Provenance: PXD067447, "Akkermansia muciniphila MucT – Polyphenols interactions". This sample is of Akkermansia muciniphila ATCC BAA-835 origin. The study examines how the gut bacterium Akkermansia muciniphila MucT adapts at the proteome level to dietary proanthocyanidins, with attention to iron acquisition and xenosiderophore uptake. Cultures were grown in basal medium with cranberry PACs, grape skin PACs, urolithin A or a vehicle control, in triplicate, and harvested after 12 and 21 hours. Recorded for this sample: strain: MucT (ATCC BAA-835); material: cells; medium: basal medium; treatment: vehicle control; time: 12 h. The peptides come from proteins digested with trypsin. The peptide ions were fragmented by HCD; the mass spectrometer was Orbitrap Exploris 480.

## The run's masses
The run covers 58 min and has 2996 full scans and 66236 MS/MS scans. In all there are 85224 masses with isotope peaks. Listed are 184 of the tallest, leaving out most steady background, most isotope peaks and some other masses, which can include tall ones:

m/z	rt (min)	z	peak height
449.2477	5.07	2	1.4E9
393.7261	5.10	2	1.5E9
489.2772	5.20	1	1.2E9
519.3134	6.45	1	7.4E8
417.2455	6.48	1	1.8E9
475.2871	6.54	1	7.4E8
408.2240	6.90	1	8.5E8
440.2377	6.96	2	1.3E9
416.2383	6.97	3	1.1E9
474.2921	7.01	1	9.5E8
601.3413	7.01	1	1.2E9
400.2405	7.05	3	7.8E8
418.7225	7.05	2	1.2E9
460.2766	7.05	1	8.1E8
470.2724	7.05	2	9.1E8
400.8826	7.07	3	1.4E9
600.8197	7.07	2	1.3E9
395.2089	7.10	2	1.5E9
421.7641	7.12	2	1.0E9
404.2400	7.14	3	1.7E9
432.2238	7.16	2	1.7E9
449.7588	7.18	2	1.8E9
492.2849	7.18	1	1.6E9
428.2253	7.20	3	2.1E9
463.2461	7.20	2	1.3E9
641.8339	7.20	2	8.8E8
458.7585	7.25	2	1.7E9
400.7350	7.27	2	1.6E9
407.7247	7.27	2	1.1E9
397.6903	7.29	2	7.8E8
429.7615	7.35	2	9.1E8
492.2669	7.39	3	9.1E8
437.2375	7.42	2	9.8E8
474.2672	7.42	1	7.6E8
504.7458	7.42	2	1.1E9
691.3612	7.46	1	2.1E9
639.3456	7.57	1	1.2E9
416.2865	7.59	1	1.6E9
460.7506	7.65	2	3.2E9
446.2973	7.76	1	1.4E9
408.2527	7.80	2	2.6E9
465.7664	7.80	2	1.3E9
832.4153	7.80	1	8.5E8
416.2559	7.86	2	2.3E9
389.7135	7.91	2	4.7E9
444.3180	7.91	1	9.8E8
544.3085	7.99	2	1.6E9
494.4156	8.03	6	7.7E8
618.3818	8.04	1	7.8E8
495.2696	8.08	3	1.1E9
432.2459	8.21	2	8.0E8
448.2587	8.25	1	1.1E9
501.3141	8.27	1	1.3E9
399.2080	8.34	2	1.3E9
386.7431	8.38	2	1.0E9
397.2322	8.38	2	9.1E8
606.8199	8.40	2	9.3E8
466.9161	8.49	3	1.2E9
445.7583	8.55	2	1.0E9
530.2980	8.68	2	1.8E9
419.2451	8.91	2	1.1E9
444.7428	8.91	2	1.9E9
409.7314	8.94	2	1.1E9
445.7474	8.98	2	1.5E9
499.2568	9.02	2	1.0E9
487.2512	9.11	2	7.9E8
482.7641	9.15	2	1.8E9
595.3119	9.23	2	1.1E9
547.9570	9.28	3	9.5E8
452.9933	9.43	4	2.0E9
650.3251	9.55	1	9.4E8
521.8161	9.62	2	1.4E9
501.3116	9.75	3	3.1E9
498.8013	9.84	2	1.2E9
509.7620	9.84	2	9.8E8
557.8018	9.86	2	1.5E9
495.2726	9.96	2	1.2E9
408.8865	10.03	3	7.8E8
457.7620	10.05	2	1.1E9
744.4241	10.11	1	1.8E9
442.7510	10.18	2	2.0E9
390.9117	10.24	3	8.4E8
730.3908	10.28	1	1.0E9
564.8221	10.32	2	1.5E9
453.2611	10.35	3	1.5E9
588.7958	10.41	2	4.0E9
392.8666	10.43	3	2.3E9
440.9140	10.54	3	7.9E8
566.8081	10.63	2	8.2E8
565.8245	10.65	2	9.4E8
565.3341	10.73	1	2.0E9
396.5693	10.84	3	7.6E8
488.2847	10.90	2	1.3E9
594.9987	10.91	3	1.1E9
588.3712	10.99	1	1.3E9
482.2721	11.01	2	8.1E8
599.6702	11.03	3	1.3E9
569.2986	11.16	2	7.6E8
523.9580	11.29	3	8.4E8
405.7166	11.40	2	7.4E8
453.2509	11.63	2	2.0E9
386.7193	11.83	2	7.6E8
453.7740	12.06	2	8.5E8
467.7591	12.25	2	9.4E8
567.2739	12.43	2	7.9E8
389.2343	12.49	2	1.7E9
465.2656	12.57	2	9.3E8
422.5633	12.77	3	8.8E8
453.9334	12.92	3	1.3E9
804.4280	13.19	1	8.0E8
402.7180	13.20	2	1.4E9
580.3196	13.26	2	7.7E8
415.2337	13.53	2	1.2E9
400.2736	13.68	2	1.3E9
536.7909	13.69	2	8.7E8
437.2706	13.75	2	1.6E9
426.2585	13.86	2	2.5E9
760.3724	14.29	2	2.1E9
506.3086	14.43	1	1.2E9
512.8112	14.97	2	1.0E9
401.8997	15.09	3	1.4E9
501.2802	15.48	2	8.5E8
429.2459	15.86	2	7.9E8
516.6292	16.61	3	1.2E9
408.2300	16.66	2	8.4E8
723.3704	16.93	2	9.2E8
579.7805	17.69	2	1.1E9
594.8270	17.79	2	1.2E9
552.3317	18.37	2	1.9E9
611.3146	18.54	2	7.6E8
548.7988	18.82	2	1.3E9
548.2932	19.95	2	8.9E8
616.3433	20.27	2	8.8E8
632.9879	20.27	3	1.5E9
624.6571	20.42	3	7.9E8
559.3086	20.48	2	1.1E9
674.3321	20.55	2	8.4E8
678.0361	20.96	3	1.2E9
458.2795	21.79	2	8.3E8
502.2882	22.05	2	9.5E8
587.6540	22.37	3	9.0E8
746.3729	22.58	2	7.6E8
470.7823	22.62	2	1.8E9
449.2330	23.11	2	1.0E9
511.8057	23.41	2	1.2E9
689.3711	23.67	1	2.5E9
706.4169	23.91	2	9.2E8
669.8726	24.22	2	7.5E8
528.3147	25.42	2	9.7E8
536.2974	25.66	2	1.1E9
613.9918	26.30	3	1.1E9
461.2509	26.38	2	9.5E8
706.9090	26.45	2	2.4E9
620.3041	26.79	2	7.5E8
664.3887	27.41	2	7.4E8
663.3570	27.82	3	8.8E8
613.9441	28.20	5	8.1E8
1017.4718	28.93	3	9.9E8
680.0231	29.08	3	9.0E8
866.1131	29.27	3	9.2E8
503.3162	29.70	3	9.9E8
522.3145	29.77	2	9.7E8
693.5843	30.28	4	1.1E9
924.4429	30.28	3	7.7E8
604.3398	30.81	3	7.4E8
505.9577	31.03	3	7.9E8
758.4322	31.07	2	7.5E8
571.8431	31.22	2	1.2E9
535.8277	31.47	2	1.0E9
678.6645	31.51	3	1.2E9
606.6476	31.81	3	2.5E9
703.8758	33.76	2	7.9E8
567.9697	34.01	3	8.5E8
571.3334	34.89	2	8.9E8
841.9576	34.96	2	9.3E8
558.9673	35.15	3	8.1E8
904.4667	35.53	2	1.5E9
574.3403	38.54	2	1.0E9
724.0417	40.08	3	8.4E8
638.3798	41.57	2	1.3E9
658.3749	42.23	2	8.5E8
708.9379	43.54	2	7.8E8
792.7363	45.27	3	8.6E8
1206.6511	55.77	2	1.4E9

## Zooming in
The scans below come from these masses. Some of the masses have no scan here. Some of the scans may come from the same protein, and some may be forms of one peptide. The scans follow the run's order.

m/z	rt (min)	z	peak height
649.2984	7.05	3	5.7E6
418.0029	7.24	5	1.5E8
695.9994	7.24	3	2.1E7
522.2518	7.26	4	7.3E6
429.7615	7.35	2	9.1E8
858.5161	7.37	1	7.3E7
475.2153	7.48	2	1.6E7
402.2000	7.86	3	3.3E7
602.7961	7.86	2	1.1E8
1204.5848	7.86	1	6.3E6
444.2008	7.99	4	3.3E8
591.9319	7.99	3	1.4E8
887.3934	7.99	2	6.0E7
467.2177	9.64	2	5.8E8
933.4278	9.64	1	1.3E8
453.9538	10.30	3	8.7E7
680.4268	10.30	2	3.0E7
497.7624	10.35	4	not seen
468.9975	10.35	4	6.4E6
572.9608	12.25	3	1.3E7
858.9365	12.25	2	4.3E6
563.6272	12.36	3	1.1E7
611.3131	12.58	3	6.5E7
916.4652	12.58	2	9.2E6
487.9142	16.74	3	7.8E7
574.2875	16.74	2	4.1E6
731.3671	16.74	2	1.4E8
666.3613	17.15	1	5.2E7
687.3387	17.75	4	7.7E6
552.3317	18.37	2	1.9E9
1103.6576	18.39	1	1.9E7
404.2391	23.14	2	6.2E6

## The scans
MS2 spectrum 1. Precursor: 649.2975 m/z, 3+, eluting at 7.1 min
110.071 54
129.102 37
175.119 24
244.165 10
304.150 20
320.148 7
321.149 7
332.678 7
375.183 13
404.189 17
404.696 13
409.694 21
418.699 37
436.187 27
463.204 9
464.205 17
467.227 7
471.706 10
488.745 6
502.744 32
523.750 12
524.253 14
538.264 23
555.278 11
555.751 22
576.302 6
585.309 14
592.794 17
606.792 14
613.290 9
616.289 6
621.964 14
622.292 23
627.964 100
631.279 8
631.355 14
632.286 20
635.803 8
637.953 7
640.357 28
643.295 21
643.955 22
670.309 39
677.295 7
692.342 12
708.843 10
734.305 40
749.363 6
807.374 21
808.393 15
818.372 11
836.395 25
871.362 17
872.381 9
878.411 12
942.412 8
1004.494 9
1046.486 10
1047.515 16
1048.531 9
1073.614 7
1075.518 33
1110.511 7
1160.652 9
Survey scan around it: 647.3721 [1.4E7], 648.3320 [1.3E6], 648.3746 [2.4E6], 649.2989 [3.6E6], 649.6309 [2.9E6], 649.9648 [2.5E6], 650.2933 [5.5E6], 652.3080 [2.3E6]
Peptide call: RHNFHGSPAAHGSMM[Oxidation]HR
Match probability: 50%
Lower-ranked matches: RHNFHGSPAAHGSM[Oxidation]MHR - 45%
Source protein: Large ribosomal subunit protein uL3 (rplC, B2UMU0)
Interpreted peaks (top candidate): 175.119 [y1], 677.295 [y5], 734.305 [y6], 871.362 [y7], 436.187 [y7++], 942.412 [y8], 471.706 [y8++], 1110.511 [y10], 555.751 [y10++], 555.278 [b4], 692.342 [b5], 749.363 [b6], 375.183 [b6++], 836.395 [b7], 418.699 [b7++], 467.227 [b8++], 1004.494 [b9], 502.744 [b9++], 1075.518 [b10], 538.264 [b10++], 606.792 [b11++], 613.290 [y5-CH4SO], 807.374 [y7-CH4SO], 404.189 [y7-CH4SO++], 878.411 [y8-CH4SO], 523.750 [y10-CH4SO++], 818.372 [b7-H2O], 409.694 [b7-H2O++], 670.309 [b13-NH3++], 808.393 [a7], 627.964 [precursor-CH4SO+++], 643.295 [precursor-H2O+++], 110.071 [immonium H], 524.253 [y10-CH4SO++ M+1]

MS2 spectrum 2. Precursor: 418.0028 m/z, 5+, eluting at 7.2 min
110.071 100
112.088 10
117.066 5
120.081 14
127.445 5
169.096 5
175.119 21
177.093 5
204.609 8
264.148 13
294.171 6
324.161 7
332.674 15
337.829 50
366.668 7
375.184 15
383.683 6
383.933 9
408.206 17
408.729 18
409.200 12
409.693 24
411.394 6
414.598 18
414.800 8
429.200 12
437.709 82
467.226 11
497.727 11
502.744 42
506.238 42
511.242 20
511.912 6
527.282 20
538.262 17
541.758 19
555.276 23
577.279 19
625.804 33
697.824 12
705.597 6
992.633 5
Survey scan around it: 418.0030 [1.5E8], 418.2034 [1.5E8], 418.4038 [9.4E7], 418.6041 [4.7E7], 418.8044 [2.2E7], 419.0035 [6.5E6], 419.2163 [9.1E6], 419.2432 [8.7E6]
Peptide call: RHNFHGSPAAHGSMMHRR
Match probability: 99%
Source protein: Large ribosomal subunit protein uL3 (rplC, B2UMU0)
Interpreted peaks: 175.119 [y1], 409.200 [y6++], 437.709 [y7++], 506.238 [y8++], 337.829 [y8+++], 541.758 [y9++], 577.279 [y10++], 625.804 [y11++], 697.824 [y13++], 511.242 [y14+++], 294.171 [b2], 408.206 [b3], 204.609 [b3++], 555.276 [b4], 375.184 [b6++], 467.226 [b8++], 502.744 [b9++], 538.262 [b10++], 429.200 [y7-NH3++], 497.727 [y8-NH3++], 366.668 [b6-NH3++], 409.693 [b7-H2O++], 527.282 [a4], 414.598 [precursor-NH3^5], 169.096 [internal-PA], 110.071 [immonium H], 112.088 [immonium R-NH3], 120.081 [immonium F], 414.800 [precursor-NH3^5 M+1]

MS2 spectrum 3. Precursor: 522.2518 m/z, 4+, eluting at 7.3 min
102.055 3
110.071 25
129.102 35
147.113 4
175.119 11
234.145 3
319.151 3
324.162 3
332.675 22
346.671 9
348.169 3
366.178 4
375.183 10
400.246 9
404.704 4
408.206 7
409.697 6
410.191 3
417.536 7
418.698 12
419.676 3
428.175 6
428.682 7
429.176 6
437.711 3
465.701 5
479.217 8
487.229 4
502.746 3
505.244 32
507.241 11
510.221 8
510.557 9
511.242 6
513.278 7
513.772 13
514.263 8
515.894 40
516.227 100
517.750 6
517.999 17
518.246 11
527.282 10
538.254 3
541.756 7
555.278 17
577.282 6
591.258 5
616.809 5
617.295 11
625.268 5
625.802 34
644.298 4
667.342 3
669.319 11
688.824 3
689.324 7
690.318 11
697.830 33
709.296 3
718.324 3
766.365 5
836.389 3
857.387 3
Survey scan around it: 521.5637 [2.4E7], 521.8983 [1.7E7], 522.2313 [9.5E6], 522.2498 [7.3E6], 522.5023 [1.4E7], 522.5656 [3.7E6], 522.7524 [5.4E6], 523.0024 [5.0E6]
The same neutral mass as scan 2, in a different charge state and at about the same time. Shared peaks include scan 2's b9++, y1, y7++, y9++, y10++, y11++, y13++ and y14+++.
Peptide call: RHNFHGSPAAHGSMMHRR
Match probability: 99%
Source protein: Large ribosomal subunit protein uL3 (rplC, B2UMU0)
Interpreted peaks: 175.119 [y1], 437.711 [y7++], 541.756 [y9++], 577.282 [y10++], 625.802 [y11++], 417.536 [y11+++], 669.319 [y12++], 697.830 [y13++], 766.365 [y14++], 511.242 [y14+++], 408.206 [b3], 555.278 [b4], 346.671 [b5++], 375.183 [b6++], 836.389 [b7], 418.698 [b7++], 502.746 [b9++], 857.387 [y7-NH3], 617.295 [y11-NH3++], 688.824 [y13-H2O++], 689.324 [y13-NH3++], 366.178 [b6-H2O++], 409.697 [b7-H2O++], 410.191 [b7-NH3++], 527.282 [a4], 517.750 [precursor-H2O++++], 517.999 [precursor-NH3++++], 110.071 [immonium H], 518.246 [precursor-NH3++++ M+1]

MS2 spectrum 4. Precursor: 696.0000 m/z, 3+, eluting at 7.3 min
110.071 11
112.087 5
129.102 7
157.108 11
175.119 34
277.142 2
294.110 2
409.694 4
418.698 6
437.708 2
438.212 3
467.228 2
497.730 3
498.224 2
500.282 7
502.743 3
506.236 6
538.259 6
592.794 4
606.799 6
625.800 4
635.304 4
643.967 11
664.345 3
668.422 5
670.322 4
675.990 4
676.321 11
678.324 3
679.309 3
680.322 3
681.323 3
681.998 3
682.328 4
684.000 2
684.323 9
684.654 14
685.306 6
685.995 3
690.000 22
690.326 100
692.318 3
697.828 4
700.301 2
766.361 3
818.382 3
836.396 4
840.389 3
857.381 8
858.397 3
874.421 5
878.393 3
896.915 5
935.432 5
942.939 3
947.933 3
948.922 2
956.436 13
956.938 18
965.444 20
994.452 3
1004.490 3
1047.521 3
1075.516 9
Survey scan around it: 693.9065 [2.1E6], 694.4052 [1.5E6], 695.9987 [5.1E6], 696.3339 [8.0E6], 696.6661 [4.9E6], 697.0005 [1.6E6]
Same neutral mass as scan 3, at another charge and at about the same time. Recurring here: scan 3's b7, b7++, b9++, y1, y7++, y11++, y13++ and y14++.
Peptide call: RHNFHGSPAAHGSMMHRR
Match probability: 99%
Source protein: Large ribosomal subunit protein uL3 (rplC, B2UMU0)
Interpreted peaks: 175.119 [y1], 874.421 [y7], 437.708 [y7++], 506.236 [y8++], 625.800 [y11++], 697.828 [y13++], 766.361 [y14++], 896.915 [y16++], 965.444 [y17++], 643.967 [y17+++], 836.396 [b7], 418.698 [b7++], 467.228 [b8++], 1004.490 [b9], 502.743 [b9++], 1075.516 [b10], 538.259 [b10++], 606.799 [b11++], 635.304 [b12++], 878.393 [b16++], 956.436 [b17++], 157.108 [y1-H2O], 857.381 [y7-NH3], 994.452 [y8-NH3], 497.730 [y8-NH3++], 956.938 [y17-NH3++], 277.142 [b2-NH3], 818.382 [b7-H2O], 409.694 [b7-H2O++], 947.933 [b17-NH3++], 1047.521 [a10], 690.000 [precursor-H2O+++], 690.326 [precursor-NH3+++], 110.071 [immonium H], 112.087 [immonium R-NH3], 438.212 [y7++ M+1]

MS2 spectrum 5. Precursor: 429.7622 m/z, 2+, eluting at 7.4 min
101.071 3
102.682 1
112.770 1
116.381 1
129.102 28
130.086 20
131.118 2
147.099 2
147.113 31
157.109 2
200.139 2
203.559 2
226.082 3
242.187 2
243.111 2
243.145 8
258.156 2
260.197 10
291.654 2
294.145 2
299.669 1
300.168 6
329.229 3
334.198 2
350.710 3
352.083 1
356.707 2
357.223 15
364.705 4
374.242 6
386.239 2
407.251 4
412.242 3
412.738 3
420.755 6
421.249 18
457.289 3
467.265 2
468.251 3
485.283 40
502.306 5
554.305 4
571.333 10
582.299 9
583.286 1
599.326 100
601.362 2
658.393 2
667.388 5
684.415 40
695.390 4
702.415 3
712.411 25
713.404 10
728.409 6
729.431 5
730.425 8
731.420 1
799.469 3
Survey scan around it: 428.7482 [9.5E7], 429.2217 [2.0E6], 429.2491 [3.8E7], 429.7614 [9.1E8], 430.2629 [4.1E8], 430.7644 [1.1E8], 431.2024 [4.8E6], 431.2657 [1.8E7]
Peptide call: RTVQNLK
Match probability: 99%
Source protein: Large ribosomal subunit protein uL3 (rplC, B2UMU0)
Interpreted peaks: 147.113 [y1], 260.197 [y2], 374.242 [y3], 601.362 [y5], 702.415 [y6], 258.156 [b2], 357.223 [b3], 485.283 [b4], 243.145 [b4++], 599.326 [b5], 300.168 [b5++], 712.411 [b6], 356.707 [b6++], 129.102 [y1-H2O], 130.086 [y1-NH3], 242.187 [y2-H2O], 468.251 [b4-NH3], 582.299 [b5-NH3], 291.654 [b5-NH3++], 695.390 [b6-NH3], 329.229 [a3], 457.289 [a4], 571.333 [a5], 684.415 [a6], 420.755 [precursor-H2O++], 421.249 [precursor-NH3++], 243.111 [internal-QN], 101.071 [immonium Q]

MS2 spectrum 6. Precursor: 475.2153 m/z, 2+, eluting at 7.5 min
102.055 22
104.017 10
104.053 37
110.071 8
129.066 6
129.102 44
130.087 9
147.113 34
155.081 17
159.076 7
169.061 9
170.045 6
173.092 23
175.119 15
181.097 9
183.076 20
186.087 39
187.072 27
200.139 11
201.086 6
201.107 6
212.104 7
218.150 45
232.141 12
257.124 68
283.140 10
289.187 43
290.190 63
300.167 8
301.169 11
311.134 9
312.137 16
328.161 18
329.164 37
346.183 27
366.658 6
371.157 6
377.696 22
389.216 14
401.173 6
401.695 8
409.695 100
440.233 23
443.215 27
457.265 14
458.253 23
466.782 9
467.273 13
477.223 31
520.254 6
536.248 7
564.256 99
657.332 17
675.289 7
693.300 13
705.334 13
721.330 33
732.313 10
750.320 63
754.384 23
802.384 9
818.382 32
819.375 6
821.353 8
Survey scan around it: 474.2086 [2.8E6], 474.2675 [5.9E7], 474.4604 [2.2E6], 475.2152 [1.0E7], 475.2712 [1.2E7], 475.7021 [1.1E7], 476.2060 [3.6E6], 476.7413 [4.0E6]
Peptide call: MPGQM[Oxidation]GNAK
Match probability: 90%
Lower-ranked matches: M[Oxidation]PGQMGNAK - 5%
Source protein: Large ribosomal subunit protein uL3 (rplC, B2UMU0)
Interpreted peaks (top candidate): 147.113 [y1], 218.150 [y2], 389.216 [y4], 536.248 [y5], 721.330 [y7], 818.382 [y8], 409.695 [y8++], 129.102 [y1-H2O], 130.087 [y1-NH3], 200.139 [y2-H2O], 657.332 [y7-CH4SO], 754.384 [y8-CH4SO], 377.696 [y8-CH4SO++], 201.107 [a2], 443.215 [precursor-CH4SO++], 283.140 [internal-PGQ], 104.053 [immonium M]

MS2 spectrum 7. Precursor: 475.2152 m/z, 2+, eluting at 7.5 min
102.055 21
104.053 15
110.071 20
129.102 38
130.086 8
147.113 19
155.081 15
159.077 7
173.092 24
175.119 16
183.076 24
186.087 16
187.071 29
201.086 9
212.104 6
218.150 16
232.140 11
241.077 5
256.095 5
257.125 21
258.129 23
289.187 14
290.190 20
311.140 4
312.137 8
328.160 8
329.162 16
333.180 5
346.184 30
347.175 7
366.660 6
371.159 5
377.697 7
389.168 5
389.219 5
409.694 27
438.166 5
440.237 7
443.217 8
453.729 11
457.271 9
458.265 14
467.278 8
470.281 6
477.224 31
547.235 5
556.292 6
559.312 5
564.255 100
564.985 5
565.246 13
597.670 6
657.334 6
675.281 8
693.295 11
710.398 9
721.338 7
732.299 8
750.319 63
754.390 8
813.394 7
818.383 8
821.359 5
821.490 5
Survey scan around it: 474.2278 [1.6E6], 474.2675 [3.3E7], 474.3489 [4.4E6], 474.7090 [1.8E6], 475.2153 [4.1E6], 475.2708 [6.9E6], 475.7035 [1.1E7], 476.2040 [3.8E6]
The same precursor as scan 6 and at about the same time. The peaks in common include scan 6's y1, y2, y8 and y8++.
Peptide call: MPGQM[Oxidation]GNAK
Match probability: 90%
Source protein: Large ribosomal subunit protein uL3 (rplC, B2UMU0)
Interpreted peaks: 147.113 [y1], 218.150 [y2], 818.383 [y8], 409.694 [y8++], 129.102 [y1-H2O], 130.086 [y1-NH3], 657.334 [y7-CH4SO], 377.697 [y8-CH4SO++], 258.129 [a3], 443.217 [precursor-CH4SO++], 104.053 [immonium M]

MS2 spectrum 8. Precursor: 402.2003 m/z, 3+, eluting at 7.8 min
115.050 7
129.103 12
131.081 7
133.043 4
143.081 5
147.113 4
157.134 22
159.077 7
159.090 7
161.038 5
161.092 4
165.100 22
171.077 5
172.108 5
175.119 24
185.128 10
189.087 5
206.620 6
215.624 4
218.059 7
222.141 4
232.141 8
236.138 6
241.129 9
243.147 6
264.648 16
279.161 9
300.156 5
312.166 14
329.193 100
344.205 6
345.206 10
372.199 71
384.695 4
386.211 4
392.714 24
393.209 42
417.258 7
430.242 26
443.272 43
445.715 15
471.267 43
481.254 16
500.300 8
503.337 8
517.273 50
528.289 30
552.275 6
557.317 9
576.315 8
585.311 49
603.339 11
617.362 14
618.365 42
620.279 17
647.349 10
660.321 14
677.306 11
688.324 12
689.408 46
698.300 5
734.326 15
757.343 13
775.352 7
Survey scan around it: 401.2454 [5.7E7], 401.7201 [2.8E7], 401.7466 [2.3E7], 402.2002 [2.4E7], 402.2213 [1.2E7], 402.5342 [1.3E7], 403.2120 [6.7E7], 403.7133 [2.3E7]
Peptide call: RTGGVGGCSTPGR
Match probability: 99%
Source protein: Large ribosomal subunit protein uL3 (rplC, B2UMU0)
Interpreted peaks: 175.119 [y1], 232.141 [y2], 329.193 [y3], 165.100 [y3++], 430.242 [y4], 215.624 [y4++], 517.273 [y5], 620.279 [y6], 677.306 [y7], 734.326 [y8], 445.715 [y10++], 372.199 [b4], 471.267 [b5], 236.138 [b5++], 528.289 [b6], 264.648 [b6++], 585.311 [b7], 688.324 [b8], 775.352 [b9], 312.166 [y3-NH3], 206.620 [y4-H2O++], 241.129 [b2-NH3], 757.343 [b9-H2O], 344.205 [a4], 443.272 [a5], 557.317 [a7], 660.321 [a8], 115.050 [internal-GG], 131.081 [internal-TG-CO], 133.043 [internal-GC-CO], 159.077 [internal-TG], 161.038 [internal-GC], 161.092 [internal-ST-CO], 171.077 [internal-ST-H2O], 189.087 [internal-ST], 218.059 [internal-GGC]

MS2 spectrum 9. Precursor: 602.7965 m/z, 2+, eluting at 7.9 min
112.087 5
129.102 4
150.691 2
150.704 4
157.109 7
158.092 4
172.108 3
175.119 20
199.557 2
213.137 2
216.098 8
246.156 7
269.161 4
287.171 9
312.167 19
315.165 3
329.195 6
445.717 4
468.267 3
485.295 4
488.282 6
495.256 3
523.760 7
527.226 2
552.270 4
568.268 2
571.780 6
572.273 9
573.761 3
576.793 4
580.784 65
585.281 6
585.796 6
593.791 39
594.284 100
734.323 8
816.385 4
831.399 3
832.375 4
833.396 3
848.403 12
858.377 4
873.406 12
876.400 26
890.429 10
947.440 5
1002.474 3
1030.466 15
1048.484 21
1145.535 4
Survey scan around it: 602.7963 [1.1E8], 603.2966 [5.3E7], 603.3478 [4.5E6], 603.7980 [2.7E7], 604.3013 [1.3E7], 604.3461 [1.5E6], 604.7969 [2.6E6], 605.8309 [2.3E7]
Same neutral mass as scan 8, at another charge and at about the same time. Shared peaks include that scan's y1, y3, y8 and y10++.
Peptide call: RTGGVGGCSTPGR
Match probability: 99%
Source protein: Large ribosomal subunit protein uL3 (rplC, B2UMU0)
Interpreted peaks: 175.119 [y1], 329.195 [y3], 734.323 [y8], 833.396 [y9], 890.429 [y10], 445.717 [y10++], 947.440 [y11], 1048.484 [y12], 876.400 [b10], 1030.466 [b12], 157.109 [y1-H2O], 158.092 [y1-NH3], 312.167 [y3-NH3], 858.377 [b10-H2O], 848.403 [a10], 1002.474 [a12], 593.791 [precursor-H2O++], 594.284 [precursor-NH3++], 216.098 [internal-TGG], 315.165 [internal-TGGV], 112.087 [immonium R-NH3]

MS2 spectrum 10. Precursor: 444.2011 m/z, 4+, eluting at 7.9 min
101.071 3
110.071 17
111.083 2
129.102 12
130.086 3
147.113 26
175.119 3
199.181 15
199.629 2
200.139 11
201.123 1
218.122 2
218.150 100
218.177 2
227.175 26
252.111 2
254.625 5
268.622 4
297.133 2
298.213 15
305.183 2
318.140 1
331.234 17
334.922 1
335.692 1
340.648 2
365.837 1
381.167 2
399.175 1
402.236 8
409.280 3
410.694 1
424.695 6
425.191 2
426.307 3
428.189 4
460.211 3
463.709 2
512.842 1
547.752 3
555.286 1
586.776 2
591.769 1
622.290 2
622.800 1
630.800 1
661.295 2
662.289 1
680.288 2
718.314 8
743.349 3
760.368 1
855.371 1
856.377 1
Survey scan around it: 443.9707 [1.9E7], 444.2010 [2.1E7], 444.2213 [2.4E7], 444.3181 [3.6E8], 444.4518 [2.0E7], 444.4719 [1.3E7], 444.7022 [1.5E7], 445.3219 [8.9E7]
Peptide call: HNFHGSPAAHGSMMHR
Match probability: 99%
Source protein: Large ribosomal subunit protein uL3 (rplC, B2UMU0)
Interpreted peaks: 175.119 [y1], 661.295 [y5], 718.314 [y6], 855.371 [y7], 428.189 [y7++], 463.709 [y8++], 547.752 [y10++], 252.111 [b2], 399.175 [b3], 268.622 [b4++], 297.133 [b5++], 680.288 [b6], 340.648 [b6++], 424.695 [b8++], 460.211 [b9++], 381.167 [b3-H2O], 662.289 [b6-H2O], 591.769 [b12-H2O++], 110.071 [immonium H]
Likely interfering peptide: ARTPEGMKDGEAQPSAK (4+), giving 147.113 [y1], 218.150 [y2], 305.183 [y3], 402.236 [y4], 555.286 [b5], 743.349 [b7]

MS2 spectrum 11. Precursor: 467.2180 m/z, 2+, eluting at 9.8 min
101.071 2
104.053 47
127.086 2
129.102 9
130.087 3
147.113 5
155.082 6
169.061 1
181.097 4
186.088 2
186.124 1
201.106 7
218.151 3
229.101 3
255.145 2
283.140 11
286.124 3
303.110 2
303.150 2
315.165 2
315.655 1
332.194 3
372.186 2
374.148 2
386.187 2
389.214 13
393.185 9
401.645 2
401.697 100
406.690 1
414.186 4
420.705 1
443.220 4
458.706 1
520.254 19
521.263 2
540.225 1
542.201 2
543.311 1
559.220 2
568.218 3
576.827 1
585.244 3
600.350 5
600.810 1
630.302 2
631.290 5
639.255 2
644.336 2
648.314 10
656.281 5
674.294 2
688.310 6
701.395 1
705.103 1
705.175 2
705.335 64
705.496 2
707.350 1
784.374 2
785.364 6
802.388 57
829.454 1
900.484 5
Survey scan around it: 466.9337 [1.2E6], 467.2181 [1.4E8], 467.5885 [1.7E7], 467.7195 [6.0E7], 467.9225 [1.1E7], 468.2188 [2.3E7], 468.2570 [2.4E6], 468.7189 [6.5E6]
Compared with scan 7, the neutral mass is about 15.99 Da lighter. Recurring here: scan 7's y1 and y2. Moved by the same mass, divided by the ion's charge: that scan's y8 to 802.388, y8++ to 401.697.
Peptide call: MPGQMGNAK
Match probability: 99%
Source protein: Large ribosomal subunit protein uL3 (rplC, B2UMU0)
Interpreted peaks: 147.113 [y1], 218.151 [y2], 332.194 [y3], 389.214 [y4], 520.254 [y5], 648.314 [y6], 705.335 [y7], 802.388 [y8], 401.697 [y8++], 229.101 [b2], 286.124 [b3], 414.186 [b4], 129.102 [y1-H2O], 130.087 [y1-NH3], 315.165 [y3-NH3], 372.186 [y4-NH3], 631.290 [y6-NH3], 688.310 [y7-NH3], 785.364 [y8-NH3], 393.185 [y8-NH3++], 201.106 [a2], 386.187 [a4], 458.706 [precursor-NH3++], 127.086 [internal-PG-CO], 155.082 [internal-PG], 186.088 [internal-GQ], 283.140 [internal-PGQ], 303.110 [internal-MGN], 374.148 [internal-GQMG], 585.244 [internal-PGQMGN], 101.071 [immonium Q], 104.053 [immonium M]

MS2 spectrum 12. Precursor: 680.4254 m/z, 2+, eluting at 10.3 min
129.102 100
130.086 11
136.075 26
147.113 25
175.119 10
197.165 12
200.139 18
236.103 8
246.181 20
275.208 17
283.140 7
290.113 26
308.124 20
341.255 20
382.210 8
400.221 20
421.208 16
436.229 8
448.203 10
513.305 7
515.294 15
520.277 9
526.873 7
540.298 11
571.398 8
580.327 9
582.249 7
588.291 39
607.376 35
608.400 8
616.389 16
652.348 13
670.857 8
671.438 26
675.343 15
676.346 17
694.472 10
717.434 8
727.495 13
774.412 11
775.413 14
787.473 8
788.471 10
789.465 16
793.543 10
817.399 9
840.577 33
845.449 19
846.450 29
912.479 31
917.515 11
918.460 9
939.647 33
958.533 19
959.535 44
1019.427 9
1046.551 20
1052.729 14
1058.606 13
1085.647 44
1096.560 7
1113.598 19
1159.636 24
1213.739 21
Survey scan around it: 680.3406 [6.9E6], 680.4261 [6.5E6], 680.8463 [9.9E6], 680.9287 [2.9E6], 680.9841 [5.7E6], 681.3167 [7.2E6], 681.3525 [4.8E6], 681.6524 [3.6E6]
Peptide call: GSYLVIRPAKKK
Match probability: 99%
Source protein: Large ribosomal subunit protein uL3 (rplC, B2UMU0)
Interpreted peaks: 147.113 [y1], 275.208 [y2], 571.398 [y5], 727.495 [y6], 840.577 [y7], 939.647 [y8], 1052.729 [y9], 526.873 [y9++], 608.400 [y10++], 308.124 [b3], 421.208 [b4], 520.277 [b5], 789.465 [b7], 1085.647 [b10], 1213.739 [b11], 607.376 [b11++], 129.102 [y1-H2O], 130.086 [y1-NH3], 290.113 [b3-H2O], 136.075 [immonium Y]

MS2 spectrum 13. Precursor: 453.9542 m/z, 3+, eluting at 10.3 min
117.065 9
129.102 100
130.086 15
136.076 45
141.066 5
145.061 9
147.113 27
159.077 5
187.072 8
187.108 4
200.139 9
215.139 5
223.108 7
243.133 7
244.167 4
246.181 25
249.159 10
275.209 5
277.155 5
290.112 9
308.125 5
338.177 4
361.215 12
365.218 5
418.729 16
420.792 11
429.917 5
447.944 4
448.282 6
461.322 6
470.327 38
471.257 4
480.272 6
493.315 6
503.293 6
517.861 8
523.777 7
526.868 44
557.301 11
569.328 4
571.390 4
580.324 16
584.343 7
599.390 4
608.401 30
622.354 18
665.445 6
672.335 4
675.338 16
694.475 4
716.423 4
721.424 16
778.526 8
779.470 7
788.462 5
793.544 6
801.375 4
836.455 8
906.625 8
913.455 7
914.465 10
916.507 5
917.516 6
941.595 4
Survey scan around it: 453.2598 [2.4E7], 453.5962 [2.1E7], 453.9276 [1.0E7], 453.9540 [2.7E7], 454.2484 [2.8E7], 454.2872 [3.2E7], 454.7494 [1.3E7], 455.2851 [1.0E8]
The same neutral mass as scan 12, in a different charge state and at about the same time. The peaks in common include scan 12's b3, y1, y2, y5, y9++ and y10++.
Peptide call: GSYLVIRPAKKK
Match probability: 99%
Source protein: Large ribosomal subunit protein uL3 (rplC, B2UMU0)
Interpreted peaks: 147.113 [y1], 275.209 [y2], 571.390 [y5], 420.792 [y7++], 470.327 [y8++], 526.868 [y9++], 608.401 [y10++], 145.061 [b2], 308.125 [b3], 129.102 [y1-H2O], 130.086 [y1-NH3], 290.112 [b3-H2O], 117.065 [a2], 448.282 [precursor-NH3+++], 136.076 [immonium Y]

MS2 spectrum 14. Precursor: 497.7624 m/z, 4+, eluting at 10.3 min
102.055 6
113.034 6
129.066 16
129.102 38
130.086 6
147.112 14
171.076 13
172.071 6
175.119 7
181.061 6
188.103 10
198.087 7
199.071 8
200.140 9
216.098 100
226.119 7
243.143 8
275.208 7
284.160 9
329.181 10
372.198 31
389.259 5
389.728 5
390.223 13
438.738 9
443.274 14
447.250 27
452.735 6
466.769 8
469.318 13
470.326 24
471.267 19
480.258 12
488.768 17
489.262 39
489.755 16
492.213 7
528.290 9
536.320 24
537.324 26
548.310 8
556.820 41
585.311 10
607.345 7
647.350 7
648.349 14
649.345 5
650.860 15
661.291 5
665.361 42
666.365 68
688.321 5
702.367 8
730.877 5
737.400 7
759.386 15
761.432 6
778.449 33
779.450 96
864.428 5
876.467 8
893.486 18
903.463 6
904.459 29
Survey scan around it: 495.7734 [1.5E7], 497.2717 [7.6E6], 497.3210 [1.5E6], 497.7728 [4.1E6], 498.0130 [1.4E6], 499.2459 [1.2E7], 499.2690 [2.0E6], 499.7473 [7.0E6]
Relative to scan 8, the neutral mass is about 783.44 Da heavier. Shared peaks include scan 8's b4, b5, b6, b7 and b8. Shifted by that mass, divided by the ion's charge: that scan's y3++ to 556.820 (y9++ here), y4++ to 607.345 (y10++ here).
Peptide call: RTGGVGGCSTPGRVWKNQK
Match probability: 90%
Source protein: Large ribosomal subunit protein uL3 (rplC, B2UMU0)
Interpreted peaks: 147.112 [y1], 556.820 [y9++], 607.345 [y10++], 650.860 [y11++], 702.367 [y12++], 730.877 [y13++], 759.386 [y14++], 372.198 [b4], 471.267 [b5], 528.290 [b6], 585.311 [b7], 688.321 [b8], 129.102 [y1-H2O], 130.086 [y1-NH3], 548.310 [y9-NH3++], 443.274 [a5]
Likely interfering peptide: TNIEFNKK (2+), giving 216.098 [b2], 275.208 [y2], 329.181 [b3], 536.320 [y4], 665.361 [y5], 778.449 [y6]

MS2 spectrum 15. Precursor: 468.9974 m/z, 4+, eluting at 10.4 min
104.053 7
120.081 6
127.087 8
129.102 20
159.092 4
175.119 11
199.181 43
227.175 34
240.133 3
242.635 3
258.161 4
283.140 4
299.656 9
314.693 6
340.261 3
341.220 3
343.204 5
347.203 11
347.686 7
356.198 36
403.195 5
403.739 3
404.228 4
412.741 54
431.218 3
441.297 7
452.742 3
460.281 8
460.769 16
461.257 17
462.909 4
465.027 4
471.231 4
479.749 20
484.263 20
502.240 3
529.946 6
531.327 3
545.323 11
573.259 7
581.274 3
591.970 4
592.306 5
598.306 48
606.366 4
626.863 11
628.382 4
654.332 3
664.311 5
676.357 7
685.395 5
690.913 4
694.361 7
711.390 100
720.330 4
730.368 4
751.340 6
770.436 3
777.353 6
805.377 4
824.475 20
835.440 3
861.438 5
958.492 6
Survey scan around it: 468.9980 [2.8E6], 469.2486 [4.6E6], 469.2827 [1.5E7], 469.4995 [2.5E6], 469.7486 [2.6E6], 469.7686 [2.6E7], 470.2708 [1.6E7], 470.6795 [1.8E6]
Peptide call: VWKNQKMPGQMGNAKR
Match probability: 90%
Source protein: Large ribosomal subunit protein uL3 (rplC, B2UMU0)
Interpreted peaks: 175.119 [y1], 676.357 [y6], 861.438 [y8], 431.218 [y8++], 958.492 [y9], 479.749 [y9++], 730.368 [y13++], 529.946 [y14+++], 591.970 [y15+++], 471.231 [y9-NH3++], 258.161 [a2], 104.053 [immonium M], 159.092 [immonium W], 592.306 [y15+++ M+1]
Likely interfering peptide: TREEGFGPEVKR (3+), giving 531.327 [y4], 628.382 [y5], 720.330 [b6], 777.353 [b7]

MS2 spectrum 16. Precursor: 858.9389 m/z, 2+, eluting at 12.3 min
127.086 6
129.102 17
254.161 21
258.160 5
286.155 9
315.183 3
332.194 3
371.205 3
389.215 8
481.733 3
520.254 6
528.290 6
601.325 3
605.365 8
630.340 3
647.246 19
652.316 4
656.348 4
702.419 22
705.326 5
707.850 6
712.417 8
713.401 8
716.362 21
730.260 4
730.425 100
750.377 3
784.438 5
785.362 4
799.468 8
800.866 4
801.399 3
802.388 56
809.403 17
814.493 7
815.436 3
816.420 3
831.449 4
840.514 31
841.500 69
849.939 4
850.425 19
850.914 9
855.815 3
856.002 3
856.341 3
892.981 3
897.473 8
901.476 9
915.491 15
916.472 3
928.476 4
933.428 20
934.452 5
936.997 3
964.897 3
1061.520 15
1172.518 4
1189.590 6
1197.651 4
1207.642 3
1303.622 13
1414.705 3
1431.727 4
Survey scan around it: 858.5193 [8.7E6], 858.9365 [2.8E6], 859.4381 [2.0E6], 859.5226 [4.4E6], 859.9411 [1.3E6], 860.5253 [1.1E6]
Compared with scan 15, this peptide measures about 156.10 Da lighter. Shifted by that mass, divided by the ion's charge: that scan's y6 to 520.254 (y5 here), y8 to 705.326 (y7 here), y9 to 802.388 (y8 here), y13++ to 652.316 (y12++ here).
Peptide call: VWKNQKMPGQMGNAK
Match probability: 99%
Source protein: Large ribosomal subunit protein uL3 (rplC, B2UMU0)
Interpreted peaks: 332.194 [y3], 389.215 [y4], 520.254 [y5], 705.326 [y7], 802.388 [y8], 933.428 [y9], 1061.520 [y10], 1189.590 [y11], 1303.622 [y12], 652.316 [y12++], 1431.727 [y13], 716.362 [y13++], 809.403 [y14++], 286.155 [b2], 528.290 [b4], 656.348 [b5], 784.438 [b6], 915.491 [b7], 750.377 [b13++], 129.102 [y1-H2O], 371.205 [y4-H2O], 785.362 [y8-NH3], 1414.705 [y13-NH3], 707.850 [y13-NH3++], 897.473 [b7-H2O], 258.160 [a2], 849.939 [precursor-H2O++], 850.425 [precursor-NH3++]

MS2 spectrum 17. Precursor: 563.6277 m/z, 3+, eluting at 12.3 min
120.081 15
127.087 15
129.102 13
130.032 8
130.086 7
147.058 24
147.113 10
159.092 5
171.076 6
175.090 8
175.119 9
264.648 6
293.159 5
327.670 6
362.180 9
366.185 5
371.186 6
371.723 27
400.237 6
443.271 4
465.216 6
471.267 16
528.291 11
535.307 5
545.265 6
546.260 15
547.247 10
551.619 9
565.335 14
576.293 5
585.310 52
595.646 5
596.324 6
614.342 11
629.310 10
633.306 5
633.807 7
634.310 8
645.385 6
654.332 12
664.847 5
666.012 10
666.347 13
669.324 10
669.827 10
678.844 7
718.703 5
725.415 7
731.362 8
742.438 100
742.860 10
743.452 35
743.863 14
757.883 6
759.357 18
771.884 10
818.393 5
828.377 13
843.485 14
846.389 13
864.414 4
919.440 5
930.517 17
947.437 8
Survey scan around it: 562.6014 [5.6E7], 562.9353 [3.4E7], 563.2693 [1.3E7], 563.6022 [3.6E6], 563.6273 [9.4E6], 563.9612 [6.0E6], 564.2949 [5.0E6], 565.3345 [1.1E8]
Relative to scan 14, the neutral mass is about 299.16 Da lighter. Recurring here: that scan's b5, b6, b7 and y1.
Peptide call: RTGGVGGC[Propionamide]STPGRVWK
Match probability: 90%
Source protein: Large ribosomal subunit protein uL3 (rplC, B2UMU0)
Interpreted peaks: 147.113 [y1], 645.385 [y5], 742.438 [y6], 371.723 [y6++], 843.485 [y7], 930.517 [y8], 471.267 [b5], 528.291 [b6], 264.648 [b6++], 585.310 [b7], 293.159 [b7++], 759.357 [b8], 846.389 [b9], 947.437 [b10], 629.310 [b13++], 678.844 [b14++], 771.884 [b15++], 129.102 [y1-H2O], 130.086 [y1-NH3], 725.415 [y6-NH3], 757.883 [y15-H2O++], 828.377 [b9-H2O], 465.216 [b10-H2O++], 443.271 [a5], 731.362 [a8], 818.393 [a9], 919.440 [a10], 159.092 [immonium W]

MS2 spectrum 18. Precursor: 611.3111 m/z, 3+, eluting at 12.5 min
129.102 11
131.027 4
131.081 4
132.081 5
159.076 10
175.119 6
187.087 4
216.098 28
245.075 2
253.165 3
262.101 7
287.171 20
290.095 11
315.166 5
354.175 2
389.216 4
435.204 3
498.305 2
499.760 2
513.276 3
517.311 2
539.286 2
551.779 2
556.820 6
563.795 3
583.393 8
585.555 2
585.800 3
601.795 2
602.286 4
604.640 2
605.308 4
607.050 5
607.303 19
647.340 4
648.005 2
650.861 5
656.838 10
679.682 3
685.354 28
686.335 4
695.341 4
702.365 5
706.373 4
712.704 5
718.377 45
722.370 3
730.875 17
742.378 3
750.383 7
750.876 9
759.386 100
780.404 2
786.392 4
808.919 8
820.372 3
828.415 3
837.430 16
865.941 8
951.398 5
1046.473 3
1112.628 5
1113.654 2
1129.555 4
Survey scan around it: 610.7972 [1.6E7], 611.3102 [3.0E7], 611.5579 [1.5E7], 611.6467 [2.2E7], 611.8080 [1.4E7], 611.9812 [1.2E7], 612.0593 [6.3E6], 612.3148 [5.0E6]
Relative to scan 14, the neutral mass is about 156.11 Da lighter. Shared peaks include scan 14's y9++, y11++, y12++, y13++ and y14++. Shifted by that mass: scan 14's b5 to 315.166 (b4 here).
Peptide call: TGGVGGCSTPGRVWKNQK
Match probability: 99%
Source protein: Large ribosomal subunit protein uL3 (rplC, B2UMU0)
Interpreted peaks: 389.216 [y3], 517.311 [y4], 1112.628 [y9], 556.820 [y9++], 650.861 [y11++], 702.365 [y12++], 730.875 [y13++], 759.386 [y14++], 808.919 [y15++], 837.430 [y16++], 865.941 [y17++], 159.076 [b2], 216.098 [b3], 315.166 [b4], 129.102 [y1-H2O], 750.383 [y14-H2O++], 750.876 [y14-NH3++], 354.175 [b5-H2O], 131.081 [a2], 287.171 [a4], 605.308 [precursor-H2O+++]
Likely interfering peptide: IRMANAEMER (2+), giving 175.119 [y1], 435.204 [y3], 786.392 [b7], 951.398 [y8], 1046.473 [b9]

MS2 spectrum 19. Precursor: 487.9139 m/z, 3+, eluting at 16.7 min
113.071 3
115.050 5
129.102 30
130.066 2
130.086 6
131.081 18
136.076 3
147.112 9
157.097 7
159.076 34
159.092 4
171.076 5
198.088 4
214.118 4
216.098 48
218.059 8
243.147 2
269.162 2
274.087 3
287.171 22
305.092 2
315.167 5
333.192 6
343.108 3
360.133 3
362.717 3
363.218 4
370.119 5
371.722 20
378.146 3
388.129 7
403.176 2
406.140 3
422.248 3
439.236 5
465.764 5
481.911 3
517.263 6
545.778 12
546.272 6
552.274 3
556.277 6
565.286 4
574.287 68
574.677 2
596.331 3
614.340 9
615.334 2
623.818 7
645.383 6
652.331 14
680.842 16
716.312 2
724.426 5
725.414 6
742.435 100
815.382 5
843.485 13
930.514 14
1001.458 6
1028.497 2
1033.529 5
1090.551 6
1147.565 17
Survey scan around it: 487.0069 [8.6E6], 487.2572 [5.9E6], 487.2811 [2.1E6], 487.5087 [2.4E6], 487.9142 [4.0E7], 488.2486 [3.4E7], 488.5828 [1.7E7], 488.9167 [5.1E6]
Relative to scan 18, this peptide measures about 370.19 Da lighter. Recurring here: scan 18's b2, b3 and b4. Moved by the same mass, divided by the ion's charge: that scan's y9 to 742.435 (y6 here), y9++ to 371.722 (y6++ here), y11++ to 465.764 (y8++ here), y12++ to 517.263 (y9++ here), y13++ to 545.778 (y10++ here).
Peptide call: TGGVGGCSTPGRVWK
Match probability: 99%
Source protein: Large ribosomal subunit protein uL3 (rplC, B2UMU0)
Interpreted peaks: 147.112 [y1], 333.192 [y2], 645.383 [y5], 742.435 [y6], 371.722 [y6++], 843.485 [y7], 422.248 [y7++], 930.514 [y8], 465.764 [y8++], 1033.529 [y9], 517.263 [y9++], 1090.551 [y10], 545.778 [y10++], 1147.565 [y11], 574.287 [y11++], 623.818 [y12++], 652.331 [y13++], 680.842 [y14++], 159.076 [b2], 216.098 [b3], 315.167 [b4], 129.102 [y1-H2O], 130.086 [y1-NH3], 725.414 [y6-NH3], 565.286 [y11-H2O++], 198.088 [b3-H2O], 131.081 [a2], 287.171 [a4], 481.911 [precursor-H2O+++], 115.050 [internal-GG], 157.097 [internal-GV], 214.118 [internal-GGV], 218.059 [internal-GGC], 305.092 [internal-GGCS], 596.331 [internal-PGRVW], 159.092 [immonium W]

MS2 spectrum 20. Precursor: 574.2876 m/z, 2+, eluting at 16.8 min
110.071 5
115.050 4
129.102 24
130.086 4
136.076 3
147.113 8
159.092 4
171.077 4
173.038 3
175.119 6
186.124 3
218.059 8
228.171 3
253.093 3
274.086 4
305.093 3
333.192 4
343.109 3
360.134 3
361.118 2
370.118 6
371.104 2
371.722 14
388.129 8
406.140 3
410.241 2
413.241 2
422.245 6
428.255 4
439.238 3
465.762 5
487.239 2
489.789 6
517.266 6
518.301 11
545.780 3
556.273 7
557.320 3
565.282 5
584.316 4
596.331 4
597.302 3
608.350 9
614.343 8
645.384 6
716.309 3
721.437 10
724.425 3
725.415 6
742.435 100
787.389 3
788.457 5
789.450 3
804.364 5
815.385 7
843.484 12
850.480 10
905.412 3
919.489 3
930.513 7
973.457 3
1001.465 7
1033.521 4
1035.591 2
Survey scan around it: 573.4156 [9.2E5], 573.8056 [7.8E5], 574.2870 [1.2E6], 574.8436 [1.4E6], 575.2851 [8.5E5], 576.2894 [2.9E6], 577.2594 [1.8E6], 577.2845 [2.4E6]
Relative to scan 19, this peptide measures about 314.16 Da lighter. The peaks in common include that scan's y6++, y7, y7++, y8, y8++, y9, y9++ and y10++.
Peptide call: GGCSTPGRVWK
Match probability: 99%
Source protein: Large ribosomal subunit protein uL3 (rplC, B2UMU0)
Interpreted peaks: 147.113 [y1], 333.192 [y2], 645.384 [y5], 742.435 [y6], 371.722 [y6++], 843.484 [y7], 422.245 [y7++], 930.513 [y8], 465.762 [y8++], 1033.521 [y9], 517.266 [y9++], 545.780 [y10++], 115.050 [b2], 218.059 [b3], 305.093 [b4], 406.140 [b5], 716.309 [b8], 815.385 [b9], 1001.465 [b10], 129.102 [y1-H2O], 130.086 [y1-NH3], 725.415 [y6-NH3], 413.241 [y7-H2O++], 388.129 [b5-H2O], 787.389 [a9], 565.282 [precursor-H2O++], 596.331 [internal-PGRVW], 159.092 [immonium W]

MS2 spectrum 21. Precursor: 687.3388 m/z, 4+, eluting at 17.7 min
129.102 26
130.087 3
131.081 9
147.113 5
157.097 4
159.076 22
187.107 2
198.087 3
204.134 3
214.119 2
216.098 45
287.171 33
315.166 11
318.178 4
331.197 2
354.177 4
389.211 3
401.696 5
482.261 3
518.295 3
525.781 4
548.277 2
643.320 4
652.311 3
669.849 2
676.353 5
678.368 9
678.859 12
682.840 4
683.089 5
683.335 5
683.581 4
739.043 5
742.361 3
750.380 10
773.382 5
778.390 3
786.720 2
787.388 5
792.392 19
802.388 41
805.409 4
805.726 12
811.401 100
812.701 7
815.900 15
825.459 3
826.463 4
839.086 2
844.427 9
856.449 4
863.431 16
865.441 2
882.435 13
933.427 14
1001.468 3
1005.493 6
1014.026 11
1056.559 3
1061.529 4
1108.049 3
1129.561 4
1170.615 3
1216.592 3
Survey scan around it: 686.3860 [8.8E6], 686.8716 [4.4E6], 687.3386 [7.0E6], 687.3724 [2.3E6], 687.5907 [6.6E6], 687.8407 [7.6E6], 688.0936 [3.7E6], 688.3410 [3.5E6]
Compared with scan 18, this peptide measures about 914.41 Da heavier. Shared peaks include that scan's b2, b3 and b4. Shifted by that mass, divided by the ion's charge: scan 18's y9++ to 1014.026 (y18++ here), y11++ to 1108.049 (y20++ here), y14++ to 1216.592 (y23++ here).
Peptide call: TGGVGGCSTPGRVWKNQKMPGQMGNAK
Match probability: 99%
Source protein: Large ribosomal subunit protein uL3 (rplC, B2UMU0)
Interpreted peaks: 147.113 [y1], 389.211 [y4], 802.388 [y8], 401.696 [y8++], 933.427 [y9], 1061.529 [y10], 652.311 [y12++], 1014.026 [y18++], 676.353 [y18+++], 1108.049 [y20++], 739.043 [y20+++], 773.382 [y21+++], 792.392 [y22+++], 1216.592 [y23++], 811.401 [y23+++], 844.427 [y24+++], 863.431 [y25+++], 882.435 [y26+++], 159.076 [b2], 216.098 [b3], 315.166 [b4], 1129.561 [b13], 786.720 [b23+++], 805.726 [b24+++], 129.102 [y1-H2O], 130.087 [y1-NH3], 1005.493 [y18-NH3++], 198.087 [b3-H2O], 354.177 [b5-H2O], 131.081 [a2], 287.171 [a4], 682.840 [precursor-H2O++++], 683.089 [precursor-NH3++++], 157.097 [internal-GV], 214.119 [internal-GGV], 683.335 [precursor-NH3++++ M+1], 683.581 [precursor-NH3++++ M+2]

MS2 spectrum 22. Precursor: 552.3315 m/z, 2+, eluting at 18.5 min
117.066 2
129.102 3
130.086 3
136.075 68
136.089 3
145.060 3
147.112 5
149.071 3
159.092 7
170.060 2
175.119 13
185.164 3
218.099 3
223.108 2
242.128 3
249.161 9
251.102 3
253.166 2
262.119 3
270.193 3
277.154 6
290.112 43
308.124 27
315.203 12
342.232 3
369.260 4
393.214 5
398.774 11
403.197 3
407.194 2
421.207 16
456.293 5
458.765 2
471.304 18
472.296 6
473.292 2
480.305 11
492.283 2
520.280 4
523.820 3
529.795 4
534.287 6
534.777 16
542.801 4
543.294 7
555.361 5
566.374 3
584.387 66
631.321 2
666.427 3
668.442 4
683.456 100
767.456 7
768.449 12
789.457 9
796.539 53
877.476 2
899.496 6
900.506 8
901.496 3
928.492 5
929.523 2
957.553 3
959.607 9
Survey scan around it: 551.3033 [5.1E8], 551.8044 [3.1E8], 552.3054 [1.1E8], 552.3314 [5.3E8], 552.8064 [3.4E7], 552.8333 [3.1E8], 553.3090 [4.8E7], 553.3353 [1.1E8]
Compared with scan 12, the neutral mass is about 256.19 Da lighter. The peaks in common include that scan's b3, b4, b5, b7 and y1. Shifted by that mass: scan 12's b11 to 957.553 (b9 here), y5 to 315.203 (y3 here), y6 to 471.304 (y4 here), y7 to 584.387 (y5 here), y8 to 683.456 (y6 here).
Peptide call: GSYLVIRPAK
Match probability: 99%
Source protein: Large ribosomal subunit protein uL3 (rplC, B2UMU0)
Interpreted peaks: 147.112 [y1], 315.203 [y3], 471.304 [y4], 584.387 [y5], 683.456 [y6], 342.232 [y6++], 796.539 [y7], 398.774 [y7++], 959.607 [y8], 480.305 [y8++], 523.820 [y9++], 145.060 [b2], 308.124 [b3], 421.207 [b4], 520.280 [b5], 789.457 [b7], 957.553 [b9], 129.102 [y1-H2O], 130.086 [y1-NH3], 666.427 [y6-NH3], 290.112 [b3-H2O], 403.197 [b4-H2O], 117.066 [a2], 393.214 [a4], 492.283 [a5], 223.108 [internal-SY-CO], 249.161 [internal-YL-CO], 251.102 [internal-SY], 270.193 [internal-IR], 277.154 [internal-YL], 369.260 [internal-VIR], 136.075 [immonium Y]

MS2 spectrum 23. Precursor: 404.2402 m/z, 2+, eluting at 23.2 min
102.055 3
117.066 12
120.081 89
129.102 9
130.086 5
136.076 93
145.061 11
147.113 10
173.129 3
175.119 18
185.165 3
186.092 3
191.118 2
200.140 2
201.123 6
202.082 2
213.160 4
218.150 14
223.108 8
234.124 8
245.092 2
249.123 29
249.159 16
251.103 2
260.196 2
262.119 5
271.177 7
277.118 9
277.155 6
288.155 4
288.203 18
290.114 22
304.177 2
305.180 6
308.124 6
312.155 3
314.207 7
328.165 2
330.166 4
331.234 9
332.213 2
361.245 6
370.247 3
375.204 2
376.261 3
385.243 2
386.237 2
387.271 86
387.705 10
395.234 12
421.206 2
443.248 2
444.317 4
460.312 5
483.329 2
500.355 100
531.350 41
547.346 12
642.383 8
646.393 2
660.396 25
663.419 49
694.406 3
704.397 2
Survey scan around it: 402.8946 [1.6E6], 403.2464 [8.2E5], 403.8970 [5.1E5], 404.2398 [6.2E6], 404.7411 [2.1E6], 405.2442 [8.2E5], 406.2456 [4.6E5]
Against scan 22, the neutral mass is about 296.18 Da lighter. Shared peaks include that scan's b2, b3 and b4. Shifted by that mass: scan 22's y4 to 175.119 (y1 here), y5 to 288.203 (y2 here), y6 to 387.271 (y3 here), y7 to 500.355 (y4 here), y8 to 663.419 (y5 here).
Peptide call: GSYLVIR
Match probability: 98%
Source protein: Large ribosomal subunit protein uL3 (rplC, B2UMU0)
Interpreted peaks: 175.119 [y1], 288.203 [y2], 387.271 [y3], 500.355 [y4], 663.419 [y5], 332.213 [y5++], 145.061 [b2], 308.124 [b3], 421.206 [b4], 271.177 [y2-NH3], 370.247 [y3-NH3], 483.329 [y4-NH3], 646.393 [y5-NH3], 290.114 [b3-H2O], 117.066 [a2], 395.234 [precursor-H2O++], 185.165 [internal-LV-CO], 213.160 [internal-LV], 223.108 [internal-SY-CO], 249.159 [internal-YL-CO], 251.103 [internal-SY], 277.155 [internal-YL], 136.076 [immonium Y]

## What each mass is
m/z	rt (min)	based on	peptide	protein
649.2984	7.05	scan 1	RHNFHGSPAAHGSMM[Oxidation]HR (site uncertain)	rplC
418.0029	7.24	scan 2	RHNFHGSPAAHGSMMHRR	rplC
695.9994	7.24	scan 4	RHNFHGSPAAHGSMMHRR	rplC
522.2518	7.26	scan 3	RHNFHGSPAAHGSMMHRR	rplC
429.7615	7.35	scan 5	RTVQNLK	rplC
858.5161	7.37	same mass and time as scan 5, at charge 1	RTVQNLK	rplC
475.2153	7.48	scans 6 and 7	MPGQM[Oxidation]GNAK (site uncertain)	rplC
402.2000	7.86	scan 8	RTGGVGGCSTPGR	rplC
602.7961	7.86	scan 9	RTGGVGGCSTPGR	rplC
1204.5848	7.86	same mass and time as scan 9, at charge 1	RTGGVGGCSTPGR	rplC
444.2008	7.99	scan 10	HNFHGSPAAHGSMMHR	rplC
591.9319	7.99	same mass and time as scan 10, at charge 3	HNFHGSPAAHGSMMHR	rplC
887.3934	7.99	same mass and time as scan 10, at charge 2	HNFHGSPAAHGSMMHR	rplC
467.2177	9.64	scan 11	MPGQMGNAK	rplC
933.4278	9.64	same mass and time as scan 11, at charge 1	MPGQMGNAK	rplC
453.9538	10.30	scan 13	GSYLVIRPAKKK	rplC
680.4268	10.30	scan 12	GSYLVIRPAKKK	rplC
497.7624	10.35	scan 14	RTGGVGGCSTPGRVWKNQK	rplC
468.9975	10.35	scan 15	VWKNQKMPGQMGNAKR	rplC
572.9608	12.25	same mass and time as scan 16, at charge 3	VWKNQKMPGQMGNAK	rplC
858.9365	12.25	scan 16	VWKNQKMPGQMGNAK	rplC
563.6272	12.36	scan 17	RTGGVGGC[Propionamide]STPGRVWK	rplC
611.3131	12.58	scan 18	TGGVGGCSTPGRVWKNQK	rplC
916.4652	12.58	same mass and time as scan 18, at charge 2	TGGVGGCSTPGRVWKNQK	rplC
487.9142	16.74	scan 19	TGGVGGCSTPGRVWK	rplC
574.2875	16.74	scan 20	GGCSTPGRVWK	rplC
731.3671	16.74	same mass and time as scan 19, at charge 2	TGGVGGCSTPGRVWK	rplC
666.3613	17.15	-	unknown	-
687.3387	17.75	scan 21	TGGVGGCSTPGRVWKNQKMPGQMGNAK	rplC
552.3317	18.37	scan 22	GSYLVIRPAK	rplC
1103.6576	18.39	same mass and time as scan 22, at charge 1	GSYLVIRPAK	rplC
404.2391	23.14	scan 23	GSYLVIR	rplC

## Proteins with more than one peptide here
- Scans 1, 2, 3, 4, 5, 6, 7, 8, 9, 10, 11, 12, 13, 14, 15, 16, 17, 18, 19, 20, 21, 22 and 23: 17 peptides of Large ribosomal subunit protein uL3 (rplC, B2UMU0). These scans cover residues 127-178 and 200-211 of its 211 residues.